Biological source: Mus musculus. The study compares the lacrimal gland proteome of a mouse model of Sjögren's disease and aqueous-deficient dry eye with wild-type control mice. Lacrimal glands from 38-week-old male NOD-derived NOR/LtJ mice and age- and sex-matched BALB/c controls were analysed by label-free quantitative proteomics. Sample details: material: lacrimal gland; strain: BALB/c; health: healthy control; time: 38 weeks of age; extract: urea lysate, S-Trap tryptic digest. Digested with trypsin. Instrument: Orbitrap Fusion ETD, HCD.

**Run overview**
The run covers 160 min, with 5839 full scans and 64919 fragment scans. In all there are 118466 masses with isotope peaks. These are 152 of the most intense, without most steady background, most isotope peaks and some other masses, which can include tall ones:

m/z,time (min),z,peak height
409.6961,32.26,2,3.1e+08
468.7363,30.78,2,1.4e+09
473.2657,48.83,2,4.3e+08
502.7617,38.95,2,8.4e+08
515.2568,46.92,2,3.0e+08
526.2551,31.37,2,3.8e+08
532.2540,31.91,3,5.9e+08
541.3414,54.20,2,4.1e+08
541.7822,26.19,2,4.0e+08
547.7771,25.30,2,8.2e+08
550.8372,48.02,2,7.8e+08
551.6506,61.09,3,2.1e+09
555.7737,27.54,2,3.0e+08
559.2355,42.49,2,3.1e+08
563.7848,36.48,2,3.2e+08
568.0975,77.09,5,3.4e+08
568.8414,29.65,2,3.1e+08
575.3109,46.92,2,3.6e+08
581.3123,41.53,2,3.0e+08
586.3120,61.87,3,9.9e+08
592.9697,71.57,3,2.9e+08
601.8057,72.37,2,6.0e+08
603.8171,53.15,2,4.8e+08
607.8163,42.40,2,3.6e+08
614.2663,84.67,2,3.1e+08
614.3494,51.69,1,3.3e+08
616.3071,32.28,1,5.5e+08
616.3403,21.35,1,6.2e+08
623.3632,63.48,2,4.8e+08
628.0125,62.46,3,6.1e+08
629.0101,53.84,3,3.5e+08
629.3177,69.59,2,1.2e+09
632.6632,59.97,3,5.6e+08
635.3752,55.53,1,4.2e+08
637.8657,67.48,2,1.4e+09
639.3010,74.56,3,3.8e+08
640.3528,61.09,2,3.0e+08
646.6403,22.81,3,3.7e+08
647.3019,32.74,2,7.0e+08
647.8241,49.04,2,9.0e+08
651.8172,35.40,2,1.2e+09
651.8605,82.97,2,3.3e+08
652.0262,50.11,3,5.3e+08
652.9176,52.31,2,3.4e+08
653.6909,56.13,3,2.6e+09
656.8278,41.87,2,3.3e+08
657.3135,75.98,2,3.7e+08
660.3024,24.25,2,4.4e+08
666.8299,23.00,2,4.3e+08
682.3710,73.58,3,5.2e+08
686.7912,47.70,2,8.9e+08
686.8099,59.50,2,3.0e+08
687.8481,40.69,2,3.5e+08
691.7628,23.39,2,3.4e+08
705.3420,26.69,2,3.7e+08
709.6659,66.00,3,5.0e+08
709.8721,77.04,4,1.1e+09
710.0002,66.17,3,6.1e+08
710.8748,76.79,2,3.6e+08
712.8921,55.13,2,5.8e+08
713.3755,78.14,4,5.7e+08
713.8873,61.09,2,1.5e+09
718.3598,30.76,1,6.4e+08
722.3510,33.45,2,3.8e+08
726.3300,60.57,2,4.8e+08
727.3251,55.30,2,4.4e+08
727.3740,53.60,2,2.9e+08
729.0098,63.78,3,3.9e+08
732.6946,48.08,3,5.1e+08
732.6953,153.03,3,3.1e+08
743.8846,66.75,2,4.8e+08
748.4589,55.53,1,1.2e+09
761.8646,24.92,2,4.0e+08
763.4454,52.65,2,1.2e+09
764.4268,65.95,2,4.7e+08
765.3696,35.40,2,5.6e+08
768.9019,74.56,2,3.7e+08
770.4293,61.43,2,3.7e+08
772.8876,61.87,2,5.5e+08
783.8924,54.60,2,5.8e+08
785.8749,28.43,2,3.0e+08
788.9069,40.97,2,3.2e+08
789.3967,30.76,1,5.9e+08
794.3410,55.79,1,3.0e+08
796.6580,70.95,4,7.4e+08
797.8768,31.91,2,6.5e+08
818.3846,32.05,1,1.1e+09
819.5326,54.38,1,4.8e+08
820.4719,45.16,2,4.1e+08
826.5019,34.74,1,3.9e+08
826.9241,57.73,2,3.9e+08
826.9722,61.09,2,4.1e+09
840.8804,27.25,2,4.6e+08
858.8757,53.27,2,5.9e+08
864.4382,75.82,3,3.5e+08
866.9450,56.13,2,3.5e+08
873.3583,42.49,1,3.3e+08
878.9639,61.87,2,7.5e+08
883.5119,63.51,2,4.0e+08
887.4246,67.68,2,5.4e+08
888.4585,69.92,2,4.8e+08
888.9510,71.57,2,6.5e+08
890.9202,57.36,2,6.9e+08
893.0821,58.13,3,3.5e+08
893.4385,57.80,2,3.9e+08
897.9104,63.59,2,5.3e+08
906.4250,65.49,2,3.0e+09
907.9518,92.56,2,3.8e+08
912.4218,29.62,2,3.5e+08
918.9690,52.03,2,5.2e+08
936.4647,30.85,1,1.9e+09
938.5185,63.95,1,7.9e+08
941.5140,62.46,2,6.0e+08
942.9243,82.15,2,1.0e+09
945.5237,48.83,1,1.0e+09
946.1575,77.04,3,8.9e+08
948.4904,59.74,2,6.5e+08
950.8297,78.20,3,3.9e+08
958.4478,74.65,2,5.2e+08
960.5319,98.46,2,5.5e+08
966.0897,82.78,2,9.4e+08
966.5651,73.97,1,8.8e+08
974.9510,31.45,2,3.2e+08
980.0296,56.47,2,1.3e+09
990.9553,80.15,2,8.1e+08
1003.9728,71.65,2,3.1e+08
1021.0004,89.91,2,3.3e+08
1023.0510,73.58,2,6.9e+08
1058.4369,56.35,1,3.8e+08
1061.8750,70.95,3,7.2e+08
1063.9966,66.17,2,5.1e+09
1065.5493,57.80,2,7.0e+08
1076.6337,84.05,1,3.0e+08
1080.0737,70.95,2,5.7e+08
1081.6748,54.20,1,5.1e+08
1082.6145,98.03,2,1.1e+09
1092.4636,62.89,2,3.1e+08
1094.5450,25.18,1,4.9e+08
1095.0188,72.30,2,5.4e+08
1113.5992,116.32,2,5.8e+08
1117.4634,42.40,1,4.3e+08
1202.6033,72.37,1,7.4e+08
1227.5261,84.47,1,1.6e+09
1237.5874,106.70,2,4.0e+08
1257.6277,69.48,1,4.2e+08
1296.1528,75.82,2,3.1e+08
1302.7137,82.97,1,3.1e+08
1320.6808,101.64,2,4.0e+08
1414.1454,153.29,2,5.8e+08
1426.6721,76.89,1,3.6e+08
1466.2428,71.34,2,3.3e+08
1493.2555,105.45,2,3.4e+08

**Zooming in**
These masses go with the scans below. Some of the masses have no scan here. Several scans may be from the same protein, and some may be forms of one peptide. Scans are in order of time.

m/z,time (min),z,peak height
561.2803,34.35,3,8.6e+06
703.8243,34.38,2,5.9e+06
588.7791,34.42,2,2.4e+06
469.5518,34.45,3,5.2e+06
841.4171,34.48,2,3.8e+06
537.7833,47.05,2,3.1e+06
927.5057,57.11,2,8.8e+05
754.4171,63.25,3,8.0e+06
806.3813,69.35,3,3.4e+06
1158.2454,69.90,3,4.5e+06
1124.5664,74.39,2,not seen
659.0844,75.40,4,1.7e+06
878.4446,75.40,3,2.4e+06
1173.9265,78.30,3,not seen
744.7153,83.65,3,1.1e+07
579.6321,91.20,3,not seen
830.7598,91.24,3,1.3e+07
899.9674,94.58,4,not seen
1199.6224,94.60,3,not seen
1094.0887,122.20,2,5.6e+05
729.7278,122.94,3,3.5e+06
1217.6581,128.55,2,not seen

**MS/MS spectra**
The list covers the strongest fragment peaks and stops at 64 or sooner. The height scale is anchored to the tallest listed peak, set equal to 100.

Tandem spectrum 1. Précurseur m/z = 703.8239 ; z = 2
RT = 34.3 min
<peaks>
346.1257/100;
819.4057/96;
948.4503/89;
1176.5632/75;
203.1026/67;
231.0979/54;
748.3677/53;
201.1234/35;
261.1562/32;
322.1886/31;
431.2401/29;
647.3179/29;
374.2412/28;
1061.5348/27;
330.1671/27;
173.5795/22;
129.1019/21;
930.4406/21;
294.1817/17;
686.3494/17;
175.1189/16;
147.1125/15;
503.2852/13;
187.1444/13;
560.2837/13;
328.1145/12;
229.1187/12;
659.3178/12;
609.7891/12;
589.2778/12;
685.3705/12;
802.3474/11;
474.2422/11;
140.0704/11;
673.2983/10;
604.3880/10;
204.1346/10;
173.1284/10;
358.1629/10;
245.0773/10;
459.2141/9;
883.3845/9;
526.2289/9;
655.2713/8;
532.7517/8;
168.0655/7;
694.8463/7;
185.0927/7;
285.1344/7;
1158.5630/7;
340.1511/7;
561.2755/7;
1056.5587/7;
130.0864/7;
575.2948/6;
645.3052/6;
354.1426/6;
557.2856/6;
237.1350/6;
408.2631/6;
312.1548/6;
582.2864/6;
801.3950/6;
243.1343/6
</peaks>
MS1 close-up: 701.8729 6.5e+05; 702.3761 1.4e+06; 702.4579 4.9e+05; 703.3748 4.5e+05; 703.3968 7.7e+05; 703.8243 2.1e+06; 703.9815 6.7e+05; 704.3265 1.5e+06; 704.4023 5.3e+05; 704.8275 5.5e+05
Fragment ions:
mz,ion
129.1019,y1-H2O
130.0864,y1-NH3
147.1125,y1
201.1234,int. DL-CO
203.1026,a2
229.1187,int. DL
231.0979,b2
243.1343,int. LE
245.0773,int. ED
285.1344,int. HF
294.1817,y2
328.1145,b3-H2O
340.1511,int. EDL-H2O
346.1257,b3
354.1426,int. SEH
358.1629,int. EDL
431.2401,y3
459.2141,b4
560.2837,y4
647.3179,y5
748.3677,y6
801.3950,y7-H2O
819.4057,y7
930.4406,y8-H2O
948.4503,y8
1061.5348,y9
1158.5630,y10-H2O
1176.5632,y10
Ranked matches:
- TEDLEATSEHFK: 99%

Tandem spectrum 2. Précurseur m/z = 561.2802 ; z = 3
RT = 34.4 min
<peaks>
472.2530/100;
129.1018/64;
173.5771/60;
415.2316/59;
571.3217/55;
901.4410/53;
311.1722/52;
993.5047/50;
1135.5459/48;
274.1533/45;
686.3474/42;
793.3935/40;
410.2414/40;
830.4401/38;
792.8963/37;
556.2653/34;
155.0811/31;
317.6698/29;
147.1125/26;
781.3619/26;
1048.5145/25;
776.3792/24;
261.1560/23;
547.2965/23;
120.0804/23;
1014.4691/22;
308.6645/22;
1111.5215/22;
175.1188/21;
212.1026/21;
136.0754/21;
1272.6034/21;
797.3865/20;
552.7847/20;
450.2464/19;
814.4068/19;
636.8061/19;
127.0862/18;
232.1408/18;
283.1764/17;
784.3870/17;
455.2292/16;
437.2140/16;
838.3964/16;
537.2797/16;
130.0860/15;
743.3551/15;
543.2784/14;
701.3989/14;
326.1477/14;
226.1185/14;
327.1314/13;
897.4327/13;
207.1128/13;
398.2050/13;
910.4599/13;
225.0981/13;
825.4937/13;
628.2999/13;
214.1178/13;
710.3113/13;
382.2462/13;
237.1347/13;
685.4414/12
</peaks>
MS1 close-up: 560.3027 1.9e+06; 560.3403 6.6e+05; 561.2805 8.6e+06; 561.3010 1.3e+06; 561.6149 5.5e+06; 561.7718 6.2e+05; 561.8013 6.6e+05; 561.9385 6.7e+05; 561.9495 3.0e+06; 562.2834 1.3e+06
Fragment ions:
mz,ion
120.0804,imm(F)
127.0862,a2
129.1018,y1-H2O
130.0860,y1-NH3
147.1125,y1
155.0811,b2
212.1026,b3
214.1178,int. GGV
225.0981,int. HS
237.1347,int. VH
261.1560,y2
274.1533,b6^2
283.1764,a4
308.6645,b7-H2O^2
311.1722,b4
317.6698,b7^2
326.1477,int. GPGN
382.2462,a5
398.2050,y4-NH3
410.2414,b5
415.2316,y4
455.2292,y5-NH3
472.2530,y5
547.2965,b6
556.2653,b11^2
571.3217,y6
628.2999,y12-NH3^2
636.8061,y12^2
686.3474,y7
784.3870,y16-NH3^2
792.8963,y16^2
793.3935,y16^2 M+1
797.3865,y8-NH3
814.4068,y8
901.4410,y9
1048.5145,y10
1111.5215,b11
1135.5459,y11
1272.6034,y12
Ranked matches:
- PGGVVHSFSQDVGPGNK: 99%

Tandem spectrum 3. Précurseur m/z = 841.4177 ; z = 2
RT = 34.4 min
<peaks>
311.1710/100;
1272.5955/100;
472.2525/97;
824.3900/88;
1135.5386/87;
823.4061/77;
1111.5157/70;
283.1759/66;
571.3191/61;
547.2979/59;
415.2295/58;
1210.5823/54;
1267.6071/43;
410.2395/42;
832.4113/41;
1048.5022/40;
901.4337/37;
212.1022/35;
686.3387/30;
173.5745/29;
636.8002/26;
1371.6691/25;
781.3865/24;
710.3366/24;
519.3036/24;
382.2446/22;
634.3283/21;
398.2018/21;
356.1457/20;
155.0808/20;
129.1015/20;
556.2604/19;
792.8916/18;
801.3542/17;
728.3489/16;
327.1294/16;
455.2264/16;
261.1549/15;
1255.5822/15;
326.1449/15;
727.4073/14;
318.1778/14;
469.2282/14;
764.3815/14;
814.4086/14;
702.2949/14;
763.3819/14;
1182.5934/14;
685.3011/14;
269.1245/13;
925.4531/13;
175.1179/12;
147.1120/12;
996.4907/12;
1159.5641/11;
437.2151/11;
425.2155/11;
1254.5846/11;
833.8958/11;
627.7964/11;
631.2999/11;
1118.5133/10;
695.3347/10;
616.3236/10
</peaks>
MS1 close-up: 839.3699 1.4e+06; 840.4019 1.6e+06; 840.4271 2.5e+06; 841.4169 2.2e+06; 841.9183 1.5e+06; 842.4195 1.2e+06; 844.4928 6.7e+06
Same neutral mass as scan 2, at another charge and at about the same time. The peaks in common include that scan's y7, y8, y9, y10, y11, y12, y12^2 and y16^2.
Fragment ions:
mz,ion
129.1015,y1-H2O
147.1120,y1
155.0808,b2
212.1022,b3
261.1549,y2
269.1245,int. PGN
283.1759,a4
311.1710,b4
318.1778,y3
326.1449,int. GPGN
382.2446,a5
398.2018,y4-NH3
410.2395,b5
415.2295,y4
455.2264,y5-NH3
472.2525,y5
519.3036,a6
547.2979,b6
556.2604,b11^2
571.3191,y6
616.3236,b7-H2O
627.7964,y12-H2O^2
634.3283,b7
636.8002,y12^2
686.3387,y7
763.3819,b8-H2O
764.3815,y15^2
792.8916,y16^2
814.4086,y8
832.4113,p-H2O^2
901.4337,y9
996.4907,b10
1048.5022,y10
1111.5157,b11
1118.5133,y11-NH3
1135.5386,y11
1182.5934,a12
1210.5823,b12
1254.5846,y12-H2O
1255.5822,y12-NH3
1267.6071,b13
1272.5955,y12
1371.6691,y13
Ranked matches:
- PGGVVHSFSQDVGPGNK: 99%

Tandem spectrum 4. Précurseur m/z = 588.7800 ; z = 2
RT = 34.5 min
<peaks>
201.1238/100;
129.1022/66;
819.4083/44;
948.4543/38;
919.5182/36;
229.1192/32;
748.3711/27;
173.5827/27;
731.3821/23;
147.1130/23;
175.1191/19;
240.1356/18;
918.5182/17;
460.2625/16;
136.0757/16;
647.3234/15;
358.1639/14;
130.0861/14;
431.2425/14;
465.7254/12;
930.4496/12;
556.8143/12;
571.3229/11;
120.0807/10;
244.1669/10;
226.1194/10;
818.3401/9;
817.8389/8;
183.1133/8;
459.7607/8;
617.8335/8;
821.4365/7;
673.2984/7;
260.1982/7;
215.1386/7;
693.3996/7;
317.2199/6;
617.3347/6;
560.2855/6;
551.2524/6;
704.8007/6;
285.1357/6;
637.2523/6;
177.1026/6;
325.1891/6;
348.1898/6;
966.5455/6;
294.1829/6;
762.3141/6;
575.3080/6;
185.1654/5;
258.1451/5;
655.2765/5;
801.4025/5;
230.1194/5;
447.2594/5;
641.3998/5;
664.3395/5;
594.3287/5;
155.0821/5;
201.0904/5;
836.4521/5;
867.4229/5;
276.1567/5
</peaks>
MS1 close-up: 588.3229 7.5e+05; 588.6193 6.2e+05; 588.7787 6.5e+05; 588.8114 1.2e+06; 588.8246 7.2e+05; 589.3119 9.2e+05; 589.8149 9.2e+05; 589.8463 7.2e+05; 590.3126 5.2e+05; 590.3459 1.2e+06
Compared with scan 1, this peptide measures about 230.09 Da lighter. The peaks in common include that scan's y1, y2, y3, y4, y5, y6, y7 and y8. Shifted by that mass: that scan's b4 to 229.1192 (b2 here).
Fragment ions:
mz,ion
120.0807,imm(F)
129.1022,y1-H2O
130.0861,y1-NH3
147.1130,y1
201.0904,int. EA
201.1238,a2
229.1192,b2
285.1357,int. HF
294.1829,y2
358.1639,b3
431.2425,y3
465.7254,y8-H2O^2
560.2855,y4
647.3234,y5
748.3711,y6
801.4025,y7-H2O
819.4083,y7
930.4496,y8-H2O
948.4543,y8
Ranked matches:
- DLEATSEHFK: 99%

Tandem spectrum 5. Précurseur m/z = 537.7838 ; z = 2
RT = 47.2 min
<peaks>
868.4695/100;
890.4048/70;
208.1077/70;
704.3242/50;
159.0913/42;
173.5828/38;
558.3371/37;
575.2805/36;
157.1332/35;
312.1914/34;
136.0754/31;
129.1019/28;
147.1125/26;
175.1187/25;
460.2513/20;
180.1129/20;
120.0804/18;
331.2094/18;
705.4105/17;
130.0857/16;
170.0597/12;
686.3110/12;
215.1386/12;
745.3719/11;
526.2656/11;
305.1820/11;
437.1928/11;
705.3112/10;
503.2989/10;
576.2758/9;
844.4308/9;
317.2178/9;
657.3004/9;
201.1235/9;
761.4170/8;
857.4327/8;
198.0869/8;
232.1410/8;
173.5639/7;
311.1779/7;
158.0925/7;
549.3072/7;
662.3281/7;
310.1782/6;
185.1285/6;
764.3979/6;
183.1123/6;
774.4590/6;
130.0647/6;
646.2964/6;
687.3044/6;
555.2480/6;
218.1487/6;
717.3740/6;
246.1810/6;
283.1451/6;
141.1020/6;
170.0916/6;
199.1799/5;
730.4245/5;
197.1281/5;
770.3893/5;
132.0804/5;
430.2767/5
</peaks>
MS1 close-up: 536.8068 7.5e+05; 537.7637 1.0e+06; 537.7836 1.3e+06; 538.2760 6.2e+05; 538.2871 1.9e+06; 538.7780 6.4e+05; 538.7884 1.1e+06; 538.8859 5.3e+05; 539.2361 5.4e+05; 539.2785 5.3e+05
Fragment ions:
mz,ion
129.1019,y1-H2O
130.0857,y1-NH3
147.1125,y1
170.0916,a2
198.0869,b2
201.1235,y2-NH3
218.1487,y2
305.1820,y3
526.2656,b5
549.3072,y5
657.3004,b6
764.3979,y7
770.3893,b7
857.4327,b8
Ranked matches:
- QS[-18.0106]LSQMLSAK: 35%

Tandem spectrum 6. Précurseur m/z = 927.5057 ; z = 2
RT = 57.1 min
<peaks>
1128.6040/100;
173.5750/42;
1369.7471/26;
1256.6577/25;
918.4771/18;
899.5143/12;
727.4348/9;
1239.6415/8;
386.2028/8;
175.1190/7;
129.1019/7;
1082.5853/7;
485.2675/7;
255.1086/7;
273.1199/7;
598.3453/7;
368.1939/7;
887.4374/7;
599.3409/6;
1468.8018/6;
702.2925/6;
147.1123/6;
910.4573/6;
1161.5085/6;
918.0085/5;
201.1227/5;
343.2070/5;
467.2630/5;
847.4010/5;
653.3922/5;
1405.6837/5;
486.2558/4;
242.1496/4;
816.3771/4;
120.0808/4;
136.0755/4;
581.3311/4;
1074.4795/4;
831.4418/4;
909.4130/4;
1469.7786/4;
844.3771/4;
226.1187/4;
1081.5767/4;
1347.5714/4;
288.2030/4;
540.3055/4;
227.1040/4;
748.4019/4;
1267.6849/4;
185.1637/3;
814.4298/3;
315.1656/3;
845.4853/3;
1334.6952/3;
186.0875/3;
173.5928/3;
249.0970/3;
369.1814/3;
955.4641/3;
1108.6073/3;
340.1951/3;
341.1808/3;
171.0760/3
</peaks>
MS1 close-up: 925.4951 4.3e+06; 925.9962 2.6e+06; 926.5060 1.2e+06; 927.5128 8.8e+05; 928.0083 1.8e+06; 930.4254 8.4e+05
Fragment ions:
mz,ion
175.1190,y1
186.0875,b2
201.1227,int. SL
226.1187,int. QP
242.1496,int. LQ
255.1086,b3-H2O
273.1199,b3
288.2030,y2
315.1656,int. NSL
368.1939,b4-H2O
369.1814,b4-NH3
386.2028,b4
467.2630,b5-H2O
485.2675,b5
581.3311,b6-NH3
598.3453,b6
831.4418,y7
918.4771,y8
1128.6040,y10
1239.6415,y11-NH3
1256.6577,y11
1369.7471,y12
1468.8018,y13
Ranked matches:
- ANSLVLQPISQSQAEIR: 99%

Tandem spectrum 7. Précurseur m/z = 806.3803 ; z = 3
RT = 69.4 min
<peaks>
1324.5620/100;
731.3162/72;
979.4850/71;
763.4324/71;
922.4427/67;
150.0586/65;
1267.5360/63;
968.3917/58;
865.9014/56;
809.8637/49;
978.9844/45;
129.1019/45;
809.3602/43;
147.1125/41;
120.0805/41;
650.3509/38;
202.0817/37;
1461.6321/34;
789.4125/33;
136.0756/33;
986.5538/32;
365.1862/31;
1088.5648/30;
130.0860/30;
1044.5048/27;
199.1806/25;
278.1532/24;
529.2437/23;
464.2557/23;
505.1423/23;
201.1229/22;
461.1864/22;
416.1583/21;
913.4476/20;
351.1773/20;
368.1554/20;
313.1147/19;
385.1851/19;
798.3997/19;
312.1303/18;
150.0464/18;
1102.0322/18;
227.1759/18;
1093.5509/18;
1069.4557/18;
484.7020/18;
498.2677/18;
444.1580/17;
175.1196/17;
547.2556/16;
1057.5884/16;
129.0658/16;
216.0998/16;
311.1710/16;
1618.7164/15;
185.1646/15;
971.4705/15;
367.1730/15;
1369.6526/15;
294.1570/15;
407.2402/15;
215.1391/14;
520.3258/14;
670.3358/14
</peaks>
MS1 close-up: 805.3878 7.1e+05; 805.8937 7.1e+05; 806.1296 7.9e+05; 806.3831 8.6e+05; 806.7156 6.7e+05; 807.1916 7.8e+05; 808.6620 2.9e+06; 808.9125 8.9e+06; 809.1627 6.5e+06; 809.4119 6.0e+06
Fragment ions:
mz,ion
129.0658,b2
129.1019,y1-H2O
130.0860,y1-NH3
147.1125,y1
199.1806,int. LL-CO
202.0817,int. SN
216.0998,b3
227.1759,int. LL
278.1532,y2
294.1570,int. GVH
312.1303,b4-H2O
313.1147,b4-NH3
351.1773,int. GVHG
365.1862,y3
407.2402,int. IGVH
444.1580,b5-NH3
461.1864,b5
464.2557,y4
484.7020,y8^2
505.1423,int. PC[+45.9877]EE
670.3358,b7-NH3
731.3162,y13^2
809.3602,y15^2
809.8637,y15^2 M+1
865.9014,y16^2
913.4476,y17-H2O^2
922.4427,y17^2
968.3917,y8
978.9844,y18^2
979.4850,y18^2 M+1
1044.5048,y19^2
1069.4557,y9
1267.5360,y11
1324.5620,y12
1461.6321,y13
Ranked matches:
- AGSNMLLIGVHGPTTPC[+45.9877]EEVSMK: 99%

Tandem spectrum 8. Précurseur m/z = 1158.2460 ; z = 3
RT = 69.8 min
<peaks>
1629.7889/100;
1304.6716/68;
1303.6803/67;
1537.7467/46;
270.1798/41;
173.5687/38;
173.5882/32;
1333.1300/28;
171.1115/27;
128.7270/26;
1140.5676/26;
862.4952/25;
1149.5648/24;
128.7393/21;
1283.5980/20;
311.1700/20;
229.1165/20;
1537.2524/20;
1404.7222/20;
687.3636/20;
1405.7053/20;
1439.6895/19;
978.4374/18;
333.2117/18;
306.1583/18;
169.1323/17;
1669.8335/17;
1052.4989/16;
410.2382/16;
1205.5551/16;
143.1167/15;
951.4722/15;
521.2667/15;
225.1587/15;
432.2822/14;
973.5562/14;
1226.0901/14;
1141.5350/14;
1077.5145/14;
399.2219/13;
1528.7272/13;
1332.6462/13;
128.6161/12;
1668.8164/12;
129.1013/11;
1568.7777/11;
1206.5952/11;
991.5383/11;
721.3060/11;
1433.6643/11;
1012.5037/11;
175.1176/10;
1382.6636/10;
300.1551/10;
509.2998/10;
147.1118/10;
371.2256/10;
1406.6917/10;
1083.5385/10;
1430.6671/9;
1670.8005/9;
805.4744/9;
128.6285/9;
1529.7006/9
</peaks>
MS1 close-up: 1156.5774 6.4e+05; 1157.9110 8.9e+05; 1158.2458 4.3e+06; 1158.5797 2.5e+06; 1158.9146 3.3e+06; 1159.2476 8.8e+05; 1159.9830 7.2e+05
Fragment ions:
mz,ion
129.1013,y1-H2O
143.1167,a2
147.1118,y1
171.1115,b2
270.1798,b3
311.1700,int. PVN
333.2117,y3
371.2256,a4
399.2219,b4
410.2382,int. PVNV
432.2822,y4
805.4744,y7
862.4952,y8
991.5383,y9
1140.5676,y21^2
1226.0901,y23^2
1283.5980,y24^2
1304.6716,y12
1333.1300,y25^2
1382.6636,y26^2
1405.7053,y13
1430.6671,y27-H2O^2
1439.6895,y27^2
1528.7272,y29-H2O^2
1537.7467,y29^2
1568.7777,y14
1669.8335,y15
Ranked matches:
- GLVEPVNVVDNGDGTHTVTYTPSQ[+0.9840]EGPYIVSVK: 80%
- GLVEPVNVVDN[+0.9840]GDGTHTVTYTPSQEGPYIVSVK: 10%

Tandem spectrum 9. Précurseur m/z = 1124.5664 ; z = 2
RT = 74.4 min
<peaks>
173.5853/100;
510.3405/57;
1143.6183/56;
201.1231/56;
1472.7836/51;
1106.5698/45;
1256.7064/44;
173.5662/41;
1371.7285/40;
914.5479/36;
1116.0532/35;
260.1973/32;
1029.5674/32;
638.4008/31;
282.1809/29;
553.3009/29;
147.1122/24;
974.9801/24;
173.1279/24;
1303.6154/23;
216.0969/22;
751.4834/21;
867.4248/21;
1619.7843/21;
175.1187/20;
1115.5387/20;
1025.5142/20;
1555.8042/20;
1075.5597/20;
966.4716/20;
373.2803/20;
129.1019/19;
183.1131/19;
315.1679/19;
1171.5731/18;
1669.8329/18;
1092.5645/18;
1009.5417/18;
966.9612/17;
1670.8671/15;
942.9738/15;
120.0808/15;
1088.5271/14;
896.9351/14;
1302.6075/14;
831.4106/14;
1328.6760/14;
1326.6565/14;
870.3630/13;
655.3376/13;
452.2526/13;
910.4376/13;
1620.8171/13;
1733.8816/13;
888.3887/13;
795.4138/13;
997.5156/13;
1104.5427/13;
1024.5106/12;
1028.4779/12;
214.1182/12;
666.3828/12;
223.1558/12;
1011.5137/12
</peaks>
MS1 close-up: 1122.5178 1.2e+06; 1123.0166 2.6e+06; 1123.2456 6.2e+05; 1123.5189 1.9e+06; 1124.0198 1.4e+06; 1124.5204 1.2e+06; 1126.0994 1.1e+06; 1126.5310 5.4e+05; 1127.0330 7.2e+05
Fragment ions:
mz,ion
129.1019,y1-H2O
147.1122,y1
173.1279,a2
183.1131,b2-H2O
201.1231,b2
214.1182,int. VN
216.0969,int. NT
260.1973,y2
282.1809,b3-H2O
315.1679,int. TVN
373.2803,y3
510.3405,y4
638.4008,y5
751.4834,y6
867.4248,y14^2
914.5479,y7
942.9738,y16-CH4SO^2
966.4716,y16-NH3^2
974.9801,y16^2
1024.5106,y17^2
1029.5674,y8
1092.5645,p-CH4SO^2
1116.0532,p-NH3^2
1143.6183,y9
1256.7064,y10
1371.7285,y11
1472.7836,y12
1555.8042,y13-CH4SO
1619.7843,y13
1733.8816,y14
Ranked matches:
- VTVNTNM[+15.9949]TDLNDYLQHILK: 99%

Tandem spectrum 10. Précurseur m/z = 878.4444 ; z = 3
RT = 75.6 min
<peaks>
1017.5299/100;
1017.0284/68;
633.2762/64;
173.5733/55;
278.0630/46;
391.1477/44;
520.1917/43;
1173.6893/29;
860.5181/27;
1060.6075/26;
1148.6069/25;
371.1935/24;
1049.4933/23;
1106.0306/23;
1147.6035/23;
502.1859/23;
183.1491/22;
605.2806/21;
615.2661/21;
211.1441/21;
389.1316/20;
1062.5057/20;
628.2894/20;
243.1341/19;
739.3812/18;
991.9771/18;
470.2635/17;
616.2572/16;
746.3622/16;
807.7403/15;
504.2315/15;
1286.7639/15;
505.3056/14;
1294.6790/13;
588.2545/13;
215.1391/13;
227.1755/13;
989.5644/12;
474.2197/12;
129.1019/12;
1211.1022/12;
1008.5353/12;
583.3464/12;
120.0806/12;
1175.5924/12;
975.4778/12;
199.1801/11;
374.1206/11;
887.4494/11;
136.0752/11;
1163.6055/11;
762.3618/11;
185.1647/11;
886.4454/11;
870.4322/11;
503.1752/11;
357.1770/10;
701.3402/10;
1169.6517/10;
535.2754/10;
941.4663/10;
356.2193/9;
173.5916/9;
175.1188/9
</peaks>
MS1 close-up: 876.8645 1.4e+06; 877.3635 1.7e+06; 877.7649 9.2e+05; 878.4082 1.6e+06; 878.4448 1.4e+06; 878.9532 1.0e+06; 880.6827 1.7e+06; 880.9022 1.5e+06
Fragment ions:
mz,ion
136.0752,imm(Y)
175.1188,y1
185.1647,a2
628.2894,y11^2
807.7403,y22^3
991.9771,y18^2
1049.4933,y19^2
1106.0306,y20^2
1211.1022,y22^2
Ranked matches:
- LVPLLDTGDIIIDGGNSEYRDTTR: 90%

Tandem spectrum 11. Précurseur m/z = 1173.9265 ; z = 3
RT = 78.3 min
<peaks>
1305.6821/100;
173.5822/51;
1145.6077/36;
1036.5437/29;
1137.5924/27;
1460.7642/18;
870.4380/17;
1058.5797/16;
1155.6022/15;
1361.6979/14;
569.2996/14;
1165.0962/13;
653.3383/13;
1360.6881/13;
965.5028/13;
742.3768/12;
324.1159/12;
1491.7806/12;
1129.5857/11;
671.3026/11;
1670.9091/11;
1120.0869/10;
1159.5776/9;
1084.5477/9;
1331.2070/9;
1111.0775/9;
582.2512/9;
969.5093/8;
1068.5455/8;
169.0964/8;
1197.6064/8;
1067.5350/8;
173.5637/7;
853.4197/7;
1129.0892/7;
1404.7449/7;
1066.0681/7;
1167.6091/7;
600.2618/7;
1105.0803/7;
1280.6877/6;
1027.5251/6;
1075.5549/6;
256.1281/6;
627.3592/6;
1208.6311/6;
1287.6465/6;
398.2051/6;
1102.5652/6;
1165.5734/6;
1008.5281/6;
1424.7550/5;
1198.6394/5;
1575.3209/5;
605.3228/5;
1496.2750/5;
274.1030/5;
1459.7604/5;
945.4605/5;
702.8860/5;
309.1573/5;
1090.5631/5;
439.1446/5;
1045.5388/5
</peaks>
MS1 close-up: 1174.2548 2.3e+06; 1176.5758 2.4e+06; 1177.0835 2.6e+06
Fragment ions:
mz,ion
256.1281,int. PAS
274.1030,b3
398.2051,int. PASAA
569.2996,y10^2
582.2512,b7-H2O
600.2618,b7
605.3228,y5
653.3383,y12^2
671.3026,b8
702.8860,y13^2
742.3768,y6
853.4197,y7-NH3
870.4380,y7
969.5093,y8
1045.5388,y21-NH3^2
1137.5924,y10
1167.6091,p-H2O^3
1208.6311,y11
1287.6465,y12-H2O
1305.6821,y12
1404.7449,y13
1424.7550,y29^2
1491.7806,y14
Ranked matches:
- GDTPASAASTGAAQIISAAGDTLSVPAPAVQHEDTIK isolated at M+1: 40%
- GDTPASAASTGAAQ[+0.9840]IISAAGDTLSVPAPAVQHEDTIK: 10%

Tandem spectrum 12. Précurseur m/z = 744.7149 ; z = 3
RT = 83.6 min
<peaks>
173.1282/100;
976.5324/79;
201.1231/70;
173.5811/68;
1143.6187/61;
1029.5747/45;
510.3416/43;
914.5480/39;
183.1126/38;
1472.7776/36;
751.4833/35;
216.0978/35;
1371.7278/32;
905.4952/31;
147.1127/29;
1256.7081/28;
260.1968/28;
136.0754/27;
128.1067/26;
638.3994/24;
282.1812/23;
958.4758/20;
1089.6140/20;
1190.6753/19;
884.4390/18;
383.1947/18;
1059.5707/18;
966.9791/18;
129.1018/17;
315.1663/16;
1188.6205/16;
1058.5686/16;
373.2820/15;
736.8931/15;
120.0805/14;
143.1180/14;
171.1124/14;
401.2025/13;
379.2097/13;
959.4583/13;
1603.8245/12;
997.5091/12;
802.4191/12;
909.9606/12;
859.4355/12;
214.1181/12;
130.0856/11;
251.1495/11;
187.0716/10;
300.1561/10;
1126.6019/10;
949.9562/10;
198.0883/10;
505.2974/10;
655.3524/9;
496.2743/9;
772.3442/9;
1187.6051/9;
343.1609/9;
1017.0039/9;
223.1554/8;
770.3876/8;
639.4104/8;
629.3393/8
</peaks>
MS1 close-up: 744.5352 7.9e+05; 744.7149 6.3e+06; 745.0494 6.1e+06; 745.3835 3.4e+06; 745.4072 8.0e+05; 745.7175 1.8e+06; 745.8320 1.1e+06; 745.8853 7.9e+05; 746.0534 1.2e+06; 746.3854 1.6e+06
Compared with scan 9, this peptide measures about 16.00 Da lighter. Shared peaks include scan 9's y5, y6, y7, y8, y9, y10, y11 and y12. Moved by the same mass, divided by the ion's charge: that scan's y14^2 to 859.4355, y16^2 to 966.9791.
Fragment ions:
mz,ion
129.1018,y1-H2O
130.0856,y1-NH3
136.0754,imm(Y)
147.1127,y1
173.1282,a2
183.1126,b2-H2O
198.0883,int. NT-H2O
201.1231,b2
214.1181,int. VN
216.0978,int. NT
223.1554,int. HI-CO
251.1495,int. HI
260.1968,y2
282.1812,b3-H2O
315.1663,int. TVN
343.1609,int. DLN
373.2820,y3
379.2097,int. LQH
510.3416,y4
638.3994,y5
736.8931,y12^2
751.4833,y6
802.4191,y13^2
859.4355,y14^2
909.9606,y15^2
914.5480,y7
958.4758,y16-NH3^2
966.9791,y16^2
1029.5747,y8
1126.6019,y9-NH3
1143.6187,y9
1256.7081,y10
1371.7278,y11
1472.7776,y12
1603.8245,y13
Ranked matches:
- VTVNTNMTDLNDYLQHILK: 99%
Probably co-isolated: GLETIASDVVSLASK (2+, m/z 745.41): b2 171.1124, b3 300.1561, b4 401.2025, y5 505.2974, y9 905.4952, y10 976.5324, y11 1089.6140

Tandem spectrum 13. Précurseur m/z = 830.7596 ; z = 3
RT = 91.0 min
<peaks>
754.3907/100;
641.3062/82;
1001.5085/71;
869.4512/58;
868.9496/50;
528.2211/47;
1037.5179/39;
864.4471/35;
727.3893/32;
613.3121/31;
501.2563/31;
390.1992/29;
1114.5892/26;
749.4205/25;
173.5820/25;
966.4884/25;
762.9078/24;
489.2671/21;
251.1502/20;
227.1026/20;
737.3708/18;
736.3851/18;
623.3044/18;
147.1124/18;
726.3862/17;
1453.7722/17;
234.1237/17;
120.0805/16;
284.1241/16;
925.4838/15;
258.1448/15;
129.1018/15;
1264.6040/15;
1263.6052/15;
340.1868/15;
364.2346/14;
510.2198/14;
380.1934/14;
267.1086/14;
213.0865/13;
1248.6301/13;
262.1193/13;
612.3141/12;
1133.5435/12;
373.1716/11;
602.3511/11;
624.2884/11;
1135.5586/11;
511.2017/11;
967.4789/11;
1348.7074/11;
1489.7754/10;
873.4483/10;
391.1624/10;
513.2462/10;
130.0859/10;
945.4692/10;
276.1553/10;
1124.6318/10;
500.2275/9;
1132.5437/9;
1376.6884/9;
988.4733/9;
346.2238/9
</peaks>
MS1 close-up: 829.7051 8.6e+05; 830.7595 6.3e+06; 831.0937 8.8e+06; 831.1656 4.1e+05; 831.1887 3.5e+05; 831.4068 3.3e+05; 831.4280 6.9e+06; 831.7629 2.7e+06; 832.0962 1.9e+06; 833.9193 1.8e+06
Fragment ions:
mz,ion
120.0805,imm(F)
129.1018,y1-H2O
130.0859,y1-NH3
147.1124,y1
213.0865,int. PD
227.1026,int. PE
234.1237,a2
251.1502,int. HL
258.1448,y2-H2O
262.1193,b2
267.1086,int. EH
276.1553,y2
284.1241,int. PDA
340.1868,int. PEL
364.2346,int. HLI
373.1716,y3-NH3
380.1934,int. EHL
390.1992,y3
391.1624,b3
489.2671,y4
500.2275,a4
501.2563,y8^2
510.2198,int. PDAPE
513.2462,int. IHDF
528.2211,b4
602.3511,y5
613.3121,a5
623.3044,int. PDAPEL
641.3062,b5
727.3893,y12^2
736.3851,b6-H2O
749.4205,y6
754.3907,b6
762.9078,y13^2
864.4471,y7
868.9496,y15^2
869.4512,y15^2 M+1
925.4838,y16^2
1001.5085,y8
1114.5892,y9
1263.6052,b11
1264.6040,b11 M+1
1376.6884,b12
1453.7722,y12
1489.7754,b13
Ranked matches:
- NFEHLIPDAPELIHDFLVNEK: 99%

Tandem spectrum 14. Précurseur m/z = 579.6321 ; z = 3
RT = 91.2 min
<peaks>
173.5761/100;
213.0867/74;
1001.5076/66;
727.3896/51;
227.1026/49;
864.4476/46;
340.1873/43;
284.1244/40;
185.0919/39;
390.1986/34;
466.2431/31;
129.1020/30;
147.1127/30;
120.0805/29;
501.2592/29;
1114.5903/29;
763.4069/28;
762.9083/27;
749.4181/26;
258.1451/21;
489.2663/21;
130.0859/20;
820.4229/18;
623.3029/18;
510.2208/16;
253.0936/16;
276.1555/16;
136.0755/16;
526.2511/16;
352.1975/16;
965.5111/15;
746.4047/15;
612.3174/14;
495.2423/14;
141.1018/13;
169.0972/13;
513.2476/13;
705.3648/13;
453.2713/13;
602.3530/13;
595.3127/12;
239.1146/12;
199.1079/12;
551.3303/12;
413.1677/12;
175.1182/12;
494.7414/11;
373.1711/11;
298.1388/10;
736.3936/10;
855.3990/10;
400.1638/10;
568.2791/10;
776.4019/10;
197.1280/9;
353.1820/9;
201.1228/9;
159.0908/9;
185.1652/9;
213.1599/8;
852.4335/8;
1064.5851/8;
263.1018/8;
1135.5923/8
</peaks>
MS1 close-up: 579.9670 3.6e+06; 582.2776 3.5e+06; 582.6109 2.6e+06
Against scan 13, the neutral mass is about 753.38 Da lighter. Recurring here: scan 13's y5, y6, y7, y8, y8^2, y9, y12^2 and y13^2. Shifted by that mass: scan 13's b11 to 510.2208 (b5 here), b12 to 623.3029 (b6 here), b13 to 736.3936 (b7 here).
Fragment ions:
mz,ion
120.0805,imm(F)
129.1020,y1-H2O
130.0859,y1-NH3
141.1018,int. AP-CO
147.1127,y1
169.0972,int. AP
185.0919,a2
185.1652,int. LV-CO
199.1079,int. PE-CO
213.0867,b2
213.1599,int. LV
227.1026,int. PE
253.0936,int. HD
258.1451,y2-H2O
263.1018,int. DF
276.1555,y2
284.1244,b3
298.1388,int. APE
340.1873,int. PEL
373.1711,y3-NH3
390.1986,y3
400.1638,int. HDF
413.1677,int. DAPE
453.2713,int. PELI
489.2663,y4
494.7414,b9^2
501.2592,y8^2
510.2208,b5
513.2476,int. IHDF
568.2791,b10^2
595.3127,a6
602.3530,y5
623.3029,b6
727.3896,y12^2
736.3936,b7
749.4181,y6
762.9083,y13^2
763.4069,y13^2 M+1
820.4229,y14^2
864.4476,y7
1001.5076,y8
1114.5903,y9
Ranked matches:
- PDAPELIHDFLVNEK: 99%

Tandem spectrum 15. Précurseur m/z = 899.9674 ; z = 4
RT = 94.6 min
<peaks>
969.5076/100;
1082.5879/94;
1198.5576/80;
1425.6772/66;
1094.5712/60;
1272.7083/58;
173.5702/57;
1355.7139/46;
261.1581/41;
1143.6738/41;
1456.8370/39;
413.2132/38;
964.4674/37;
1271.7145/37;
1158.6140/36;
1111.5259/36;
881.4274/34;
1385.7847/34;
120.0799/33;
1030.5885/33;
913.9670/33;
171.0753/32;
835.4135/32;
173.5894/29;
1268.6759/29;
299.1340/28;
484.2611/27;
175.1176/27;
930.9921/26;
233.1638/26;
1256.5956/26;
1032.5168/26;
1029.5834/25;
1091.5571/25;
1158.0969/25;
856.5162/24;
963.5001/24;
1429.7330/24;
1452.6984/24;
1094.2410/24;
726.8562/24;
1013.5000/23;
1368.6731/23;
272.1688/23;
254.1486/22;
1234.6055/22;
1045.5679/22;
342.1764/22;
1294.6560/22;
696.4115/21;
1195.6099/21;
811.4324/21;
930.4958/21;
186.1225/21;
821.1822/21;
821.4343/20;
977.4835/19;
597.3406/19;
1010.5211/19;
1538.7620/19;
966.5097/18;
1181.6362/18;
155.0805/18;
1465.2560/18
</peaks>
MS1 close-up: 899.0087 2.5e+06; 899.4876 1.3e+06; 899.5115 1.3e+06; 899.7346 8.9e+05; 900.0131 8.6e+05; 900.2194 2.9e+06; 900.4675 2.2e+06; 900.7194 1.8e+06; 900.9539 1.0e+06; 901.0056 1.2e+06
Fragment ions:
mz,ion
120.0799,imm(F)
171.0753,b2-H2O
175.1176,y1
254.1486,int. PGV
299.1340,b3-H2O
484.2611,y4
597.3406,y5
696.4115,y6
811.4324,y7
881.4274,y8-NH3
969.5076,y9
1082.5879,y10
1094.2410,y31^3
1094.5712,y31^3 M+1
1158.0969,y21^2
1181.6362,y11
1268.6759,y12
1355.7139,y13
Ranked matches:
- STQPGVVASQVLDLRDEEFAVSSVLASDVIHATR: 90%

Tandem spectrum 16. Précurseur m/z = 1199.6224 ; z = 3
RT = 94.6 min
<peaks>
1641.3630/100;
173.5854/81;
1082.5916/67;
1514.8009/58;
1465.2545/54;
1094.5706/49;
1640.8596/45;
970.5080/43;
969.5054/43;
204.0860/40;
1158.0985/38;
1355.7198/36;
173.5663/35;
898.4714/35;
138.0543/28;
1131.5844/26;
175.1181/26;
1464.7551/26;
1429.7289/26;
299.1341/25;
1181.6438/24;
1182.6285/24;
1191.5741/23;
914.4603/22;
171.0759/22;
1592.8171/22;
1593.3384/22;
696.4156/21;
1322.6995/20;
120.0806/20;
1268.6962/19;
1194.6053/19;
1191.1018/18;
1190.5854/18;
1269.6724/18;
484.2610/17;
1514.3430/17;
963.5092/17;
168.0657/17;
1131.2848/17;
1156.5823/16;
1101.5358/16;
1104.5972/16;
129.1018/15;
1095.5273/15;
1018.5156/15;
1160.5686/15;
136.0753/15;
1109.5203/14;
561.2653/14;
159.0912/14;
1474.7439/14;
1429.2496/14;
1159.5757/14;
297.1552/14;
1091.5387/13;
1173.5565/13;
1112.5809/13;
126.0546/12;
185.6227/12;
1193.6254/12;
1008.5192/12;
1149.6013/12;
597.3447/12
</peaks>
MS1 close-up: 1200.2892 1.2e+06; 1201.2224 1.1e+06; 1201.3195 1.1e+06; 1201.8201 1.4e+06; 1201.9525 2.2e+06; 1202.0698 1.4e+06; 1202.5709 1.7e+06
Same neutral mass as scan 15, in a different charge state and at about the same time. Shared peaks include that scan's y5, y6, y9, y10, y11, y12, y13 and y21^2.
Fragment ions:
mz,ion
120.0806,imm(F)
171.0759,b2-H2O
175.1181,y1
299.1341,b3-H2O
484.2610,y4
597.3447,y5
696.4156,y6
898.4714,y8
969.5054,y9
970.5080,y9 M+1
1082.5916,y10
1149.6013,y21-NH3^2
1156.5823,b22-NH3^2
1158.0985,y21^2
1181.6438,y11
1193.6254,p-H2O^3
1268.6962,y12
1355.7198,y13
1429.2496,y26^2
1464.7551,y27^2
1465.2545,y27^2 M+1
1640.8596,y31^2
1641.3630,y31^2 M+1
Ranked matches:
- STQPGVVASQVLDLRDEEFAVSSVLASDVIHATR: 90%

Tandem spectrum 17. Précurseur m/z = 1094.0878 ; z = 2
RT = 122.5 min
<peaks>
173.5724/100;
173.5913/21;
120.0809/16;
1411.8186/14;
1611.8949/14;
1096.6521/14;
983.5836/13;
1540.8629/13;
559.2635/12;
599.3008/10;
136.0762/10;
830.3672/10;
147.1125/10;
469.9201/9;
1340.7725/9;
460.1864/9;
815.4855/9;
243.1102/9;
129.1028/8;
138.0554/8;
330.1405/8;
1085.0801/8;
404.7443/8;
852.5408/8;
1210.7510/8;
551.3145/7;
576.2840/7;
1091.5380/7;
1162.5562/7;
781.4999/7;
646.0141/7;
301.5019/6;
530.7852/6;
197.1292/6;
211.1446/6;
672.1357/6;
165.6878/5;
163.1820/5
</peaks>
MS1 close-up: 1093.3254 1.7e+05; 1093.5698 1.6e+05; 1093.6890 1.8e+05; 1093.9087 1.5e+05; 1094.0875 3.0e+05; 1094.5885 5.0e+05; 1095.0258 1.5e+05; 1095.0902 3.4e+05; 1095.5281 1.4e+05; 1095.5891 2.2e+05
Fragment ions:
mz,ion
120.0809,imm(F)
129.1028,y1-H2O
147.1125,y1
243.1102,b2
330.1405,b3
460.1864,b4-NH3
576.2840,b5
781.4999,y7
830.3672,b8-NH3
852.5408,y8
983.5836,y9
1085.0801,p-H2O^2
1091.5380,b10
1096.6521,y10
1340.7725,y12
1411.8186,y13
1540.8629,y14
1611.8949,y15
Ranked matches:
- QNSFVAEAMLLMATILHLGK: 99%

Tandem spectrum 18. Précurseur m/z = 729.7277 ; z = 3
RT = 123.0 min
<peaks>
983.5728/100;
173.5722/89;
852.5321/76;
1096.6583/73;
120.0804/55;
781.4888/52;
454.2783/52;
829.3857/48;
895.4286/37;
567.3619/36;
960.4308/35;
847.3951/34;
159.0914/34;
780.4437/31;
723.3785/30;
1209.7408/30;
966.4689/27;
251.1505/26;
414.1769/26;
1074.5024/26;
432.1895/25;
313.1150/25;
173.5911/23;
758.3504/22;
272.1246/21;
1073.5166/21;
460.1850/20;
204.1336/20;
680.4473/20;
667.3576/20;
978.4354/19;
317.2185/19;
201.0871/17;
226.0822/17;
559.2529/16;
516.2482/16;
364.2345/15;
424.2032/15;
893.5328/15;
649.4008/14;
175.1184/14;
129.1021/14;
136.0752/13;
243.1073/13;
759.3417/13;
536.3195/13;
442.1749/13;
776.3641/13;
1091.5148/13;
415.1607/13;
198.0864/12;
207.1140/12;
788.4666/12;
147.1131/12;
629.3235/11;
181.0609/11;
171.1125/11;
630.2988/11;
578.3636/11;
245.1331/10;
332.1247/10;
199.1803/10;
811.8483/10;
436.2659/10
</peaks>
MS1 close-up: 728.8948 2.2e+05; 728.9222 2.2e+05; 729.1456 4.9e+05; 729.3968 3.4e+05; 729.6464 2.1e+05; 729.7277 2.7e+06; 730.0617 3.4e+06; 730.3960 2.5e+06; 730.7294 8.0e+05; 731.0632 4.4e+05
Same neutral mass as scan 17, in a different charge state. Shared peaks include scan 17's b2, b10, y1, y7, y8, y9 and y10.
Fragment ions:
mz,ion
120.0804,imm(F)
129.1021,y1-H2O
147.1131,y1
171.1125,int. VA
201.0871,int. AE
204.1336,y2
226.0822,b2-NH3
243.1073,b2
245.1331,int. ML
251.1505,int. LH
272.1246,int. AEA
313.1150,b3-NH3
317.2185,y3
364.2345,int. ILH
436.2659,y4-H2O
454.2783,y4
460.1850,b4-NH3
559.2529,b5-NH3
567.3619,y5
680.4473,y6
758.3504,b7-H2O
776.3641,b7
781.4888,y7
829.3857,b8-H2O
847.3951,b8
852.5321,y8
960.4308,b9-H2O
978.4354,b9
983.5728,y9
1073.5166,b10-H2O
1074.5024,b10-NH3
1091.5148,b10
1096.6583,y10
1209.7408,y11
Ranked matches:
- QNSFVAEAMLLMATILHLGK: 99%

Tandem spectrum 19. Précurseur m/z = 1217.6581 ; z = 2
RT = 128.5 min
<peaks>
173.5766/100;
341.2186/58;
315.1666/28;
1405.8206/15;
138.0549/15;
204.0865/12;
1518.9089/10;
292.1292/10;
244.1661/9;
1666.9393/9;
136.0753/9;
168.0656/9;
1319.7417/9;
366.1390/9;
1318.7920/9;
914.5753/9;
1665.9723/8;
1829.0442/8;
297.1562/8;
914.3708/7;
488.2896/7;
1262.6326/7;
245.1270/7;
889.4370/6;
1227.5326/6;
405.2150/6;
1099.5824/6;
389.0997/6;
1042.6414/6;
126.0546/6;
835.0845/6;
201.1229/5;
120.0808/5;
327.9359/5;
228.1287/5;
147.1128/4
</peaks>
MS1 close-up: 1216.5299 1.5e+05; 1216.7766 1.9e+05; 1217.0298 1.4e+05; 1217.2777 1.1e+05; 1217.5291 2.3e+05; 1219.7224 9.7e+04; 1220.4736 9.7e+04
Fragment ions:
mz,ion
120.0808,imm(F)
136.0753,imm(Y)
147.1128,y1
201.1229,int. SL
244.1661,y2
292.1292,int. YQ
297.1562,b3-H2O
315.1666,b3
341.2186,y3
405.2150,int. LYQ
488.2896,y4
914.5753,y8
1042.6414,y9
1318.7920,y11
1405.8206,y12
1518.9089,y13
1665.9723,y14
1829.0442,y15
Ranked matches:
- NSLYQYFLSYLQSLLLFPPK: 99%

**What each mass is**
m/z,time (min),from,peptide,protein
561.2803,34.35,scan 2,PGGVVHSFSQDVGPGNK,Mydgf
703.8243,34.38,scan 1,TEDLEATSEHFK,Vamp8
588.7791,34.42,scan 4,DLEATSEHFK,Vamp8
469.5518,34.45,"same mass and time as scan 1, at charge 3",TEDLEATSEHFK,Vamp8
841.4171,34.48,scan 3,PGGVVHSFSQDVGPGNK,Mydgf
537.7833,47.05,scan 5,QS[-18.0106]LSQMLSAK (only a guess),"Copb1, if the peptide is right"
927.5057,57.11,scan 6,ANSLVLQPISQSQAEIR,Dhx32
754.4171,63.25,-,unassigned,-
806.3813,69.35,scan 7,AGSNMLLIGVHGPTTPC[+45.9877]EEVSMK,Flnb
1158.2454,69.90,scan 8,GLVEPVNVVDNGDGTHTVTYTPSQ[+0.9840]EGPYIVSVK (site uncertain),Flnb
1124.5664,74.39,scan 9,VTVNTNM[+15.9949]TDLNDYLQHILK,Copb1
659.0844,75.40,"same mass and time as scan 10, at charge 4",LVPLLDTGDIIIDGGNSEYRDTTR,Pgd
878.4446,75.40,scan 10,LVPLLDTGDIIIDGGNSEYRDTTR,Pgd
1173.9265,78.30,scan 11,GDTPASAASTGAAQIISAAGDTLSVPAPAVQHEDTIK isolated at M+1 (only a guess),"Immt, if the peptide is right"
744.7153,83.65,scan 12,VTVNTNMTDLNDYLQHILK,Copb1
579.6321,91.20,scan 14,PDAPELIHDFLVNEK,Copb1
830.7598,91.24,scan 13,NFEHLIPDAPELIHDFLVNEK,Copb1
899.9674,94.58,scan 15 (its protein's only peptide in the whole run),STQPGVVASQVLDLRDEEFAVSSVLASDVIHATR,Cdc42bpb (rests on one peptide)
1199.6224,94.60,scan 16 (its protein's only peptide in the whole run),STQPGVVASQVLDLRDEEFAVSSVLASDVIHATR,Cdc42bpb (rests on one peptide)
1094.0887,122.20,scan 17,QNSFVAEAMLLMATILHLGK,Copb1
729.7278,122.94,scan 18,QNSFVAEAMLLMATILHLGK,Copb1
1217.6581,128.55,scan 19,NSLYQYFLSYLQSLLLFPPK,Immt

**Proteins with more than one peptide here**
- Scans 1 and 4: 2 peptides of Vesicle-associated membrane protein 8 (Vamp8, O70404). These scans cover residues 48-59 of its 101 residues.
- Scans 7 and 8: 2 peptides of Filamin-B (Flnb, Q80X90). These scans cover residues 1464-1496 and 2540-2562 of its 2602 residues.
- Scans 9, 12, 13, 14, 17 and 18: 4 peptides of Coatomer subunit beta (Copb1, Q9JIF7). These scans cover residues 165-185, 578-597 and 853-871 of its 953 residues. Scan 5 may belong here too.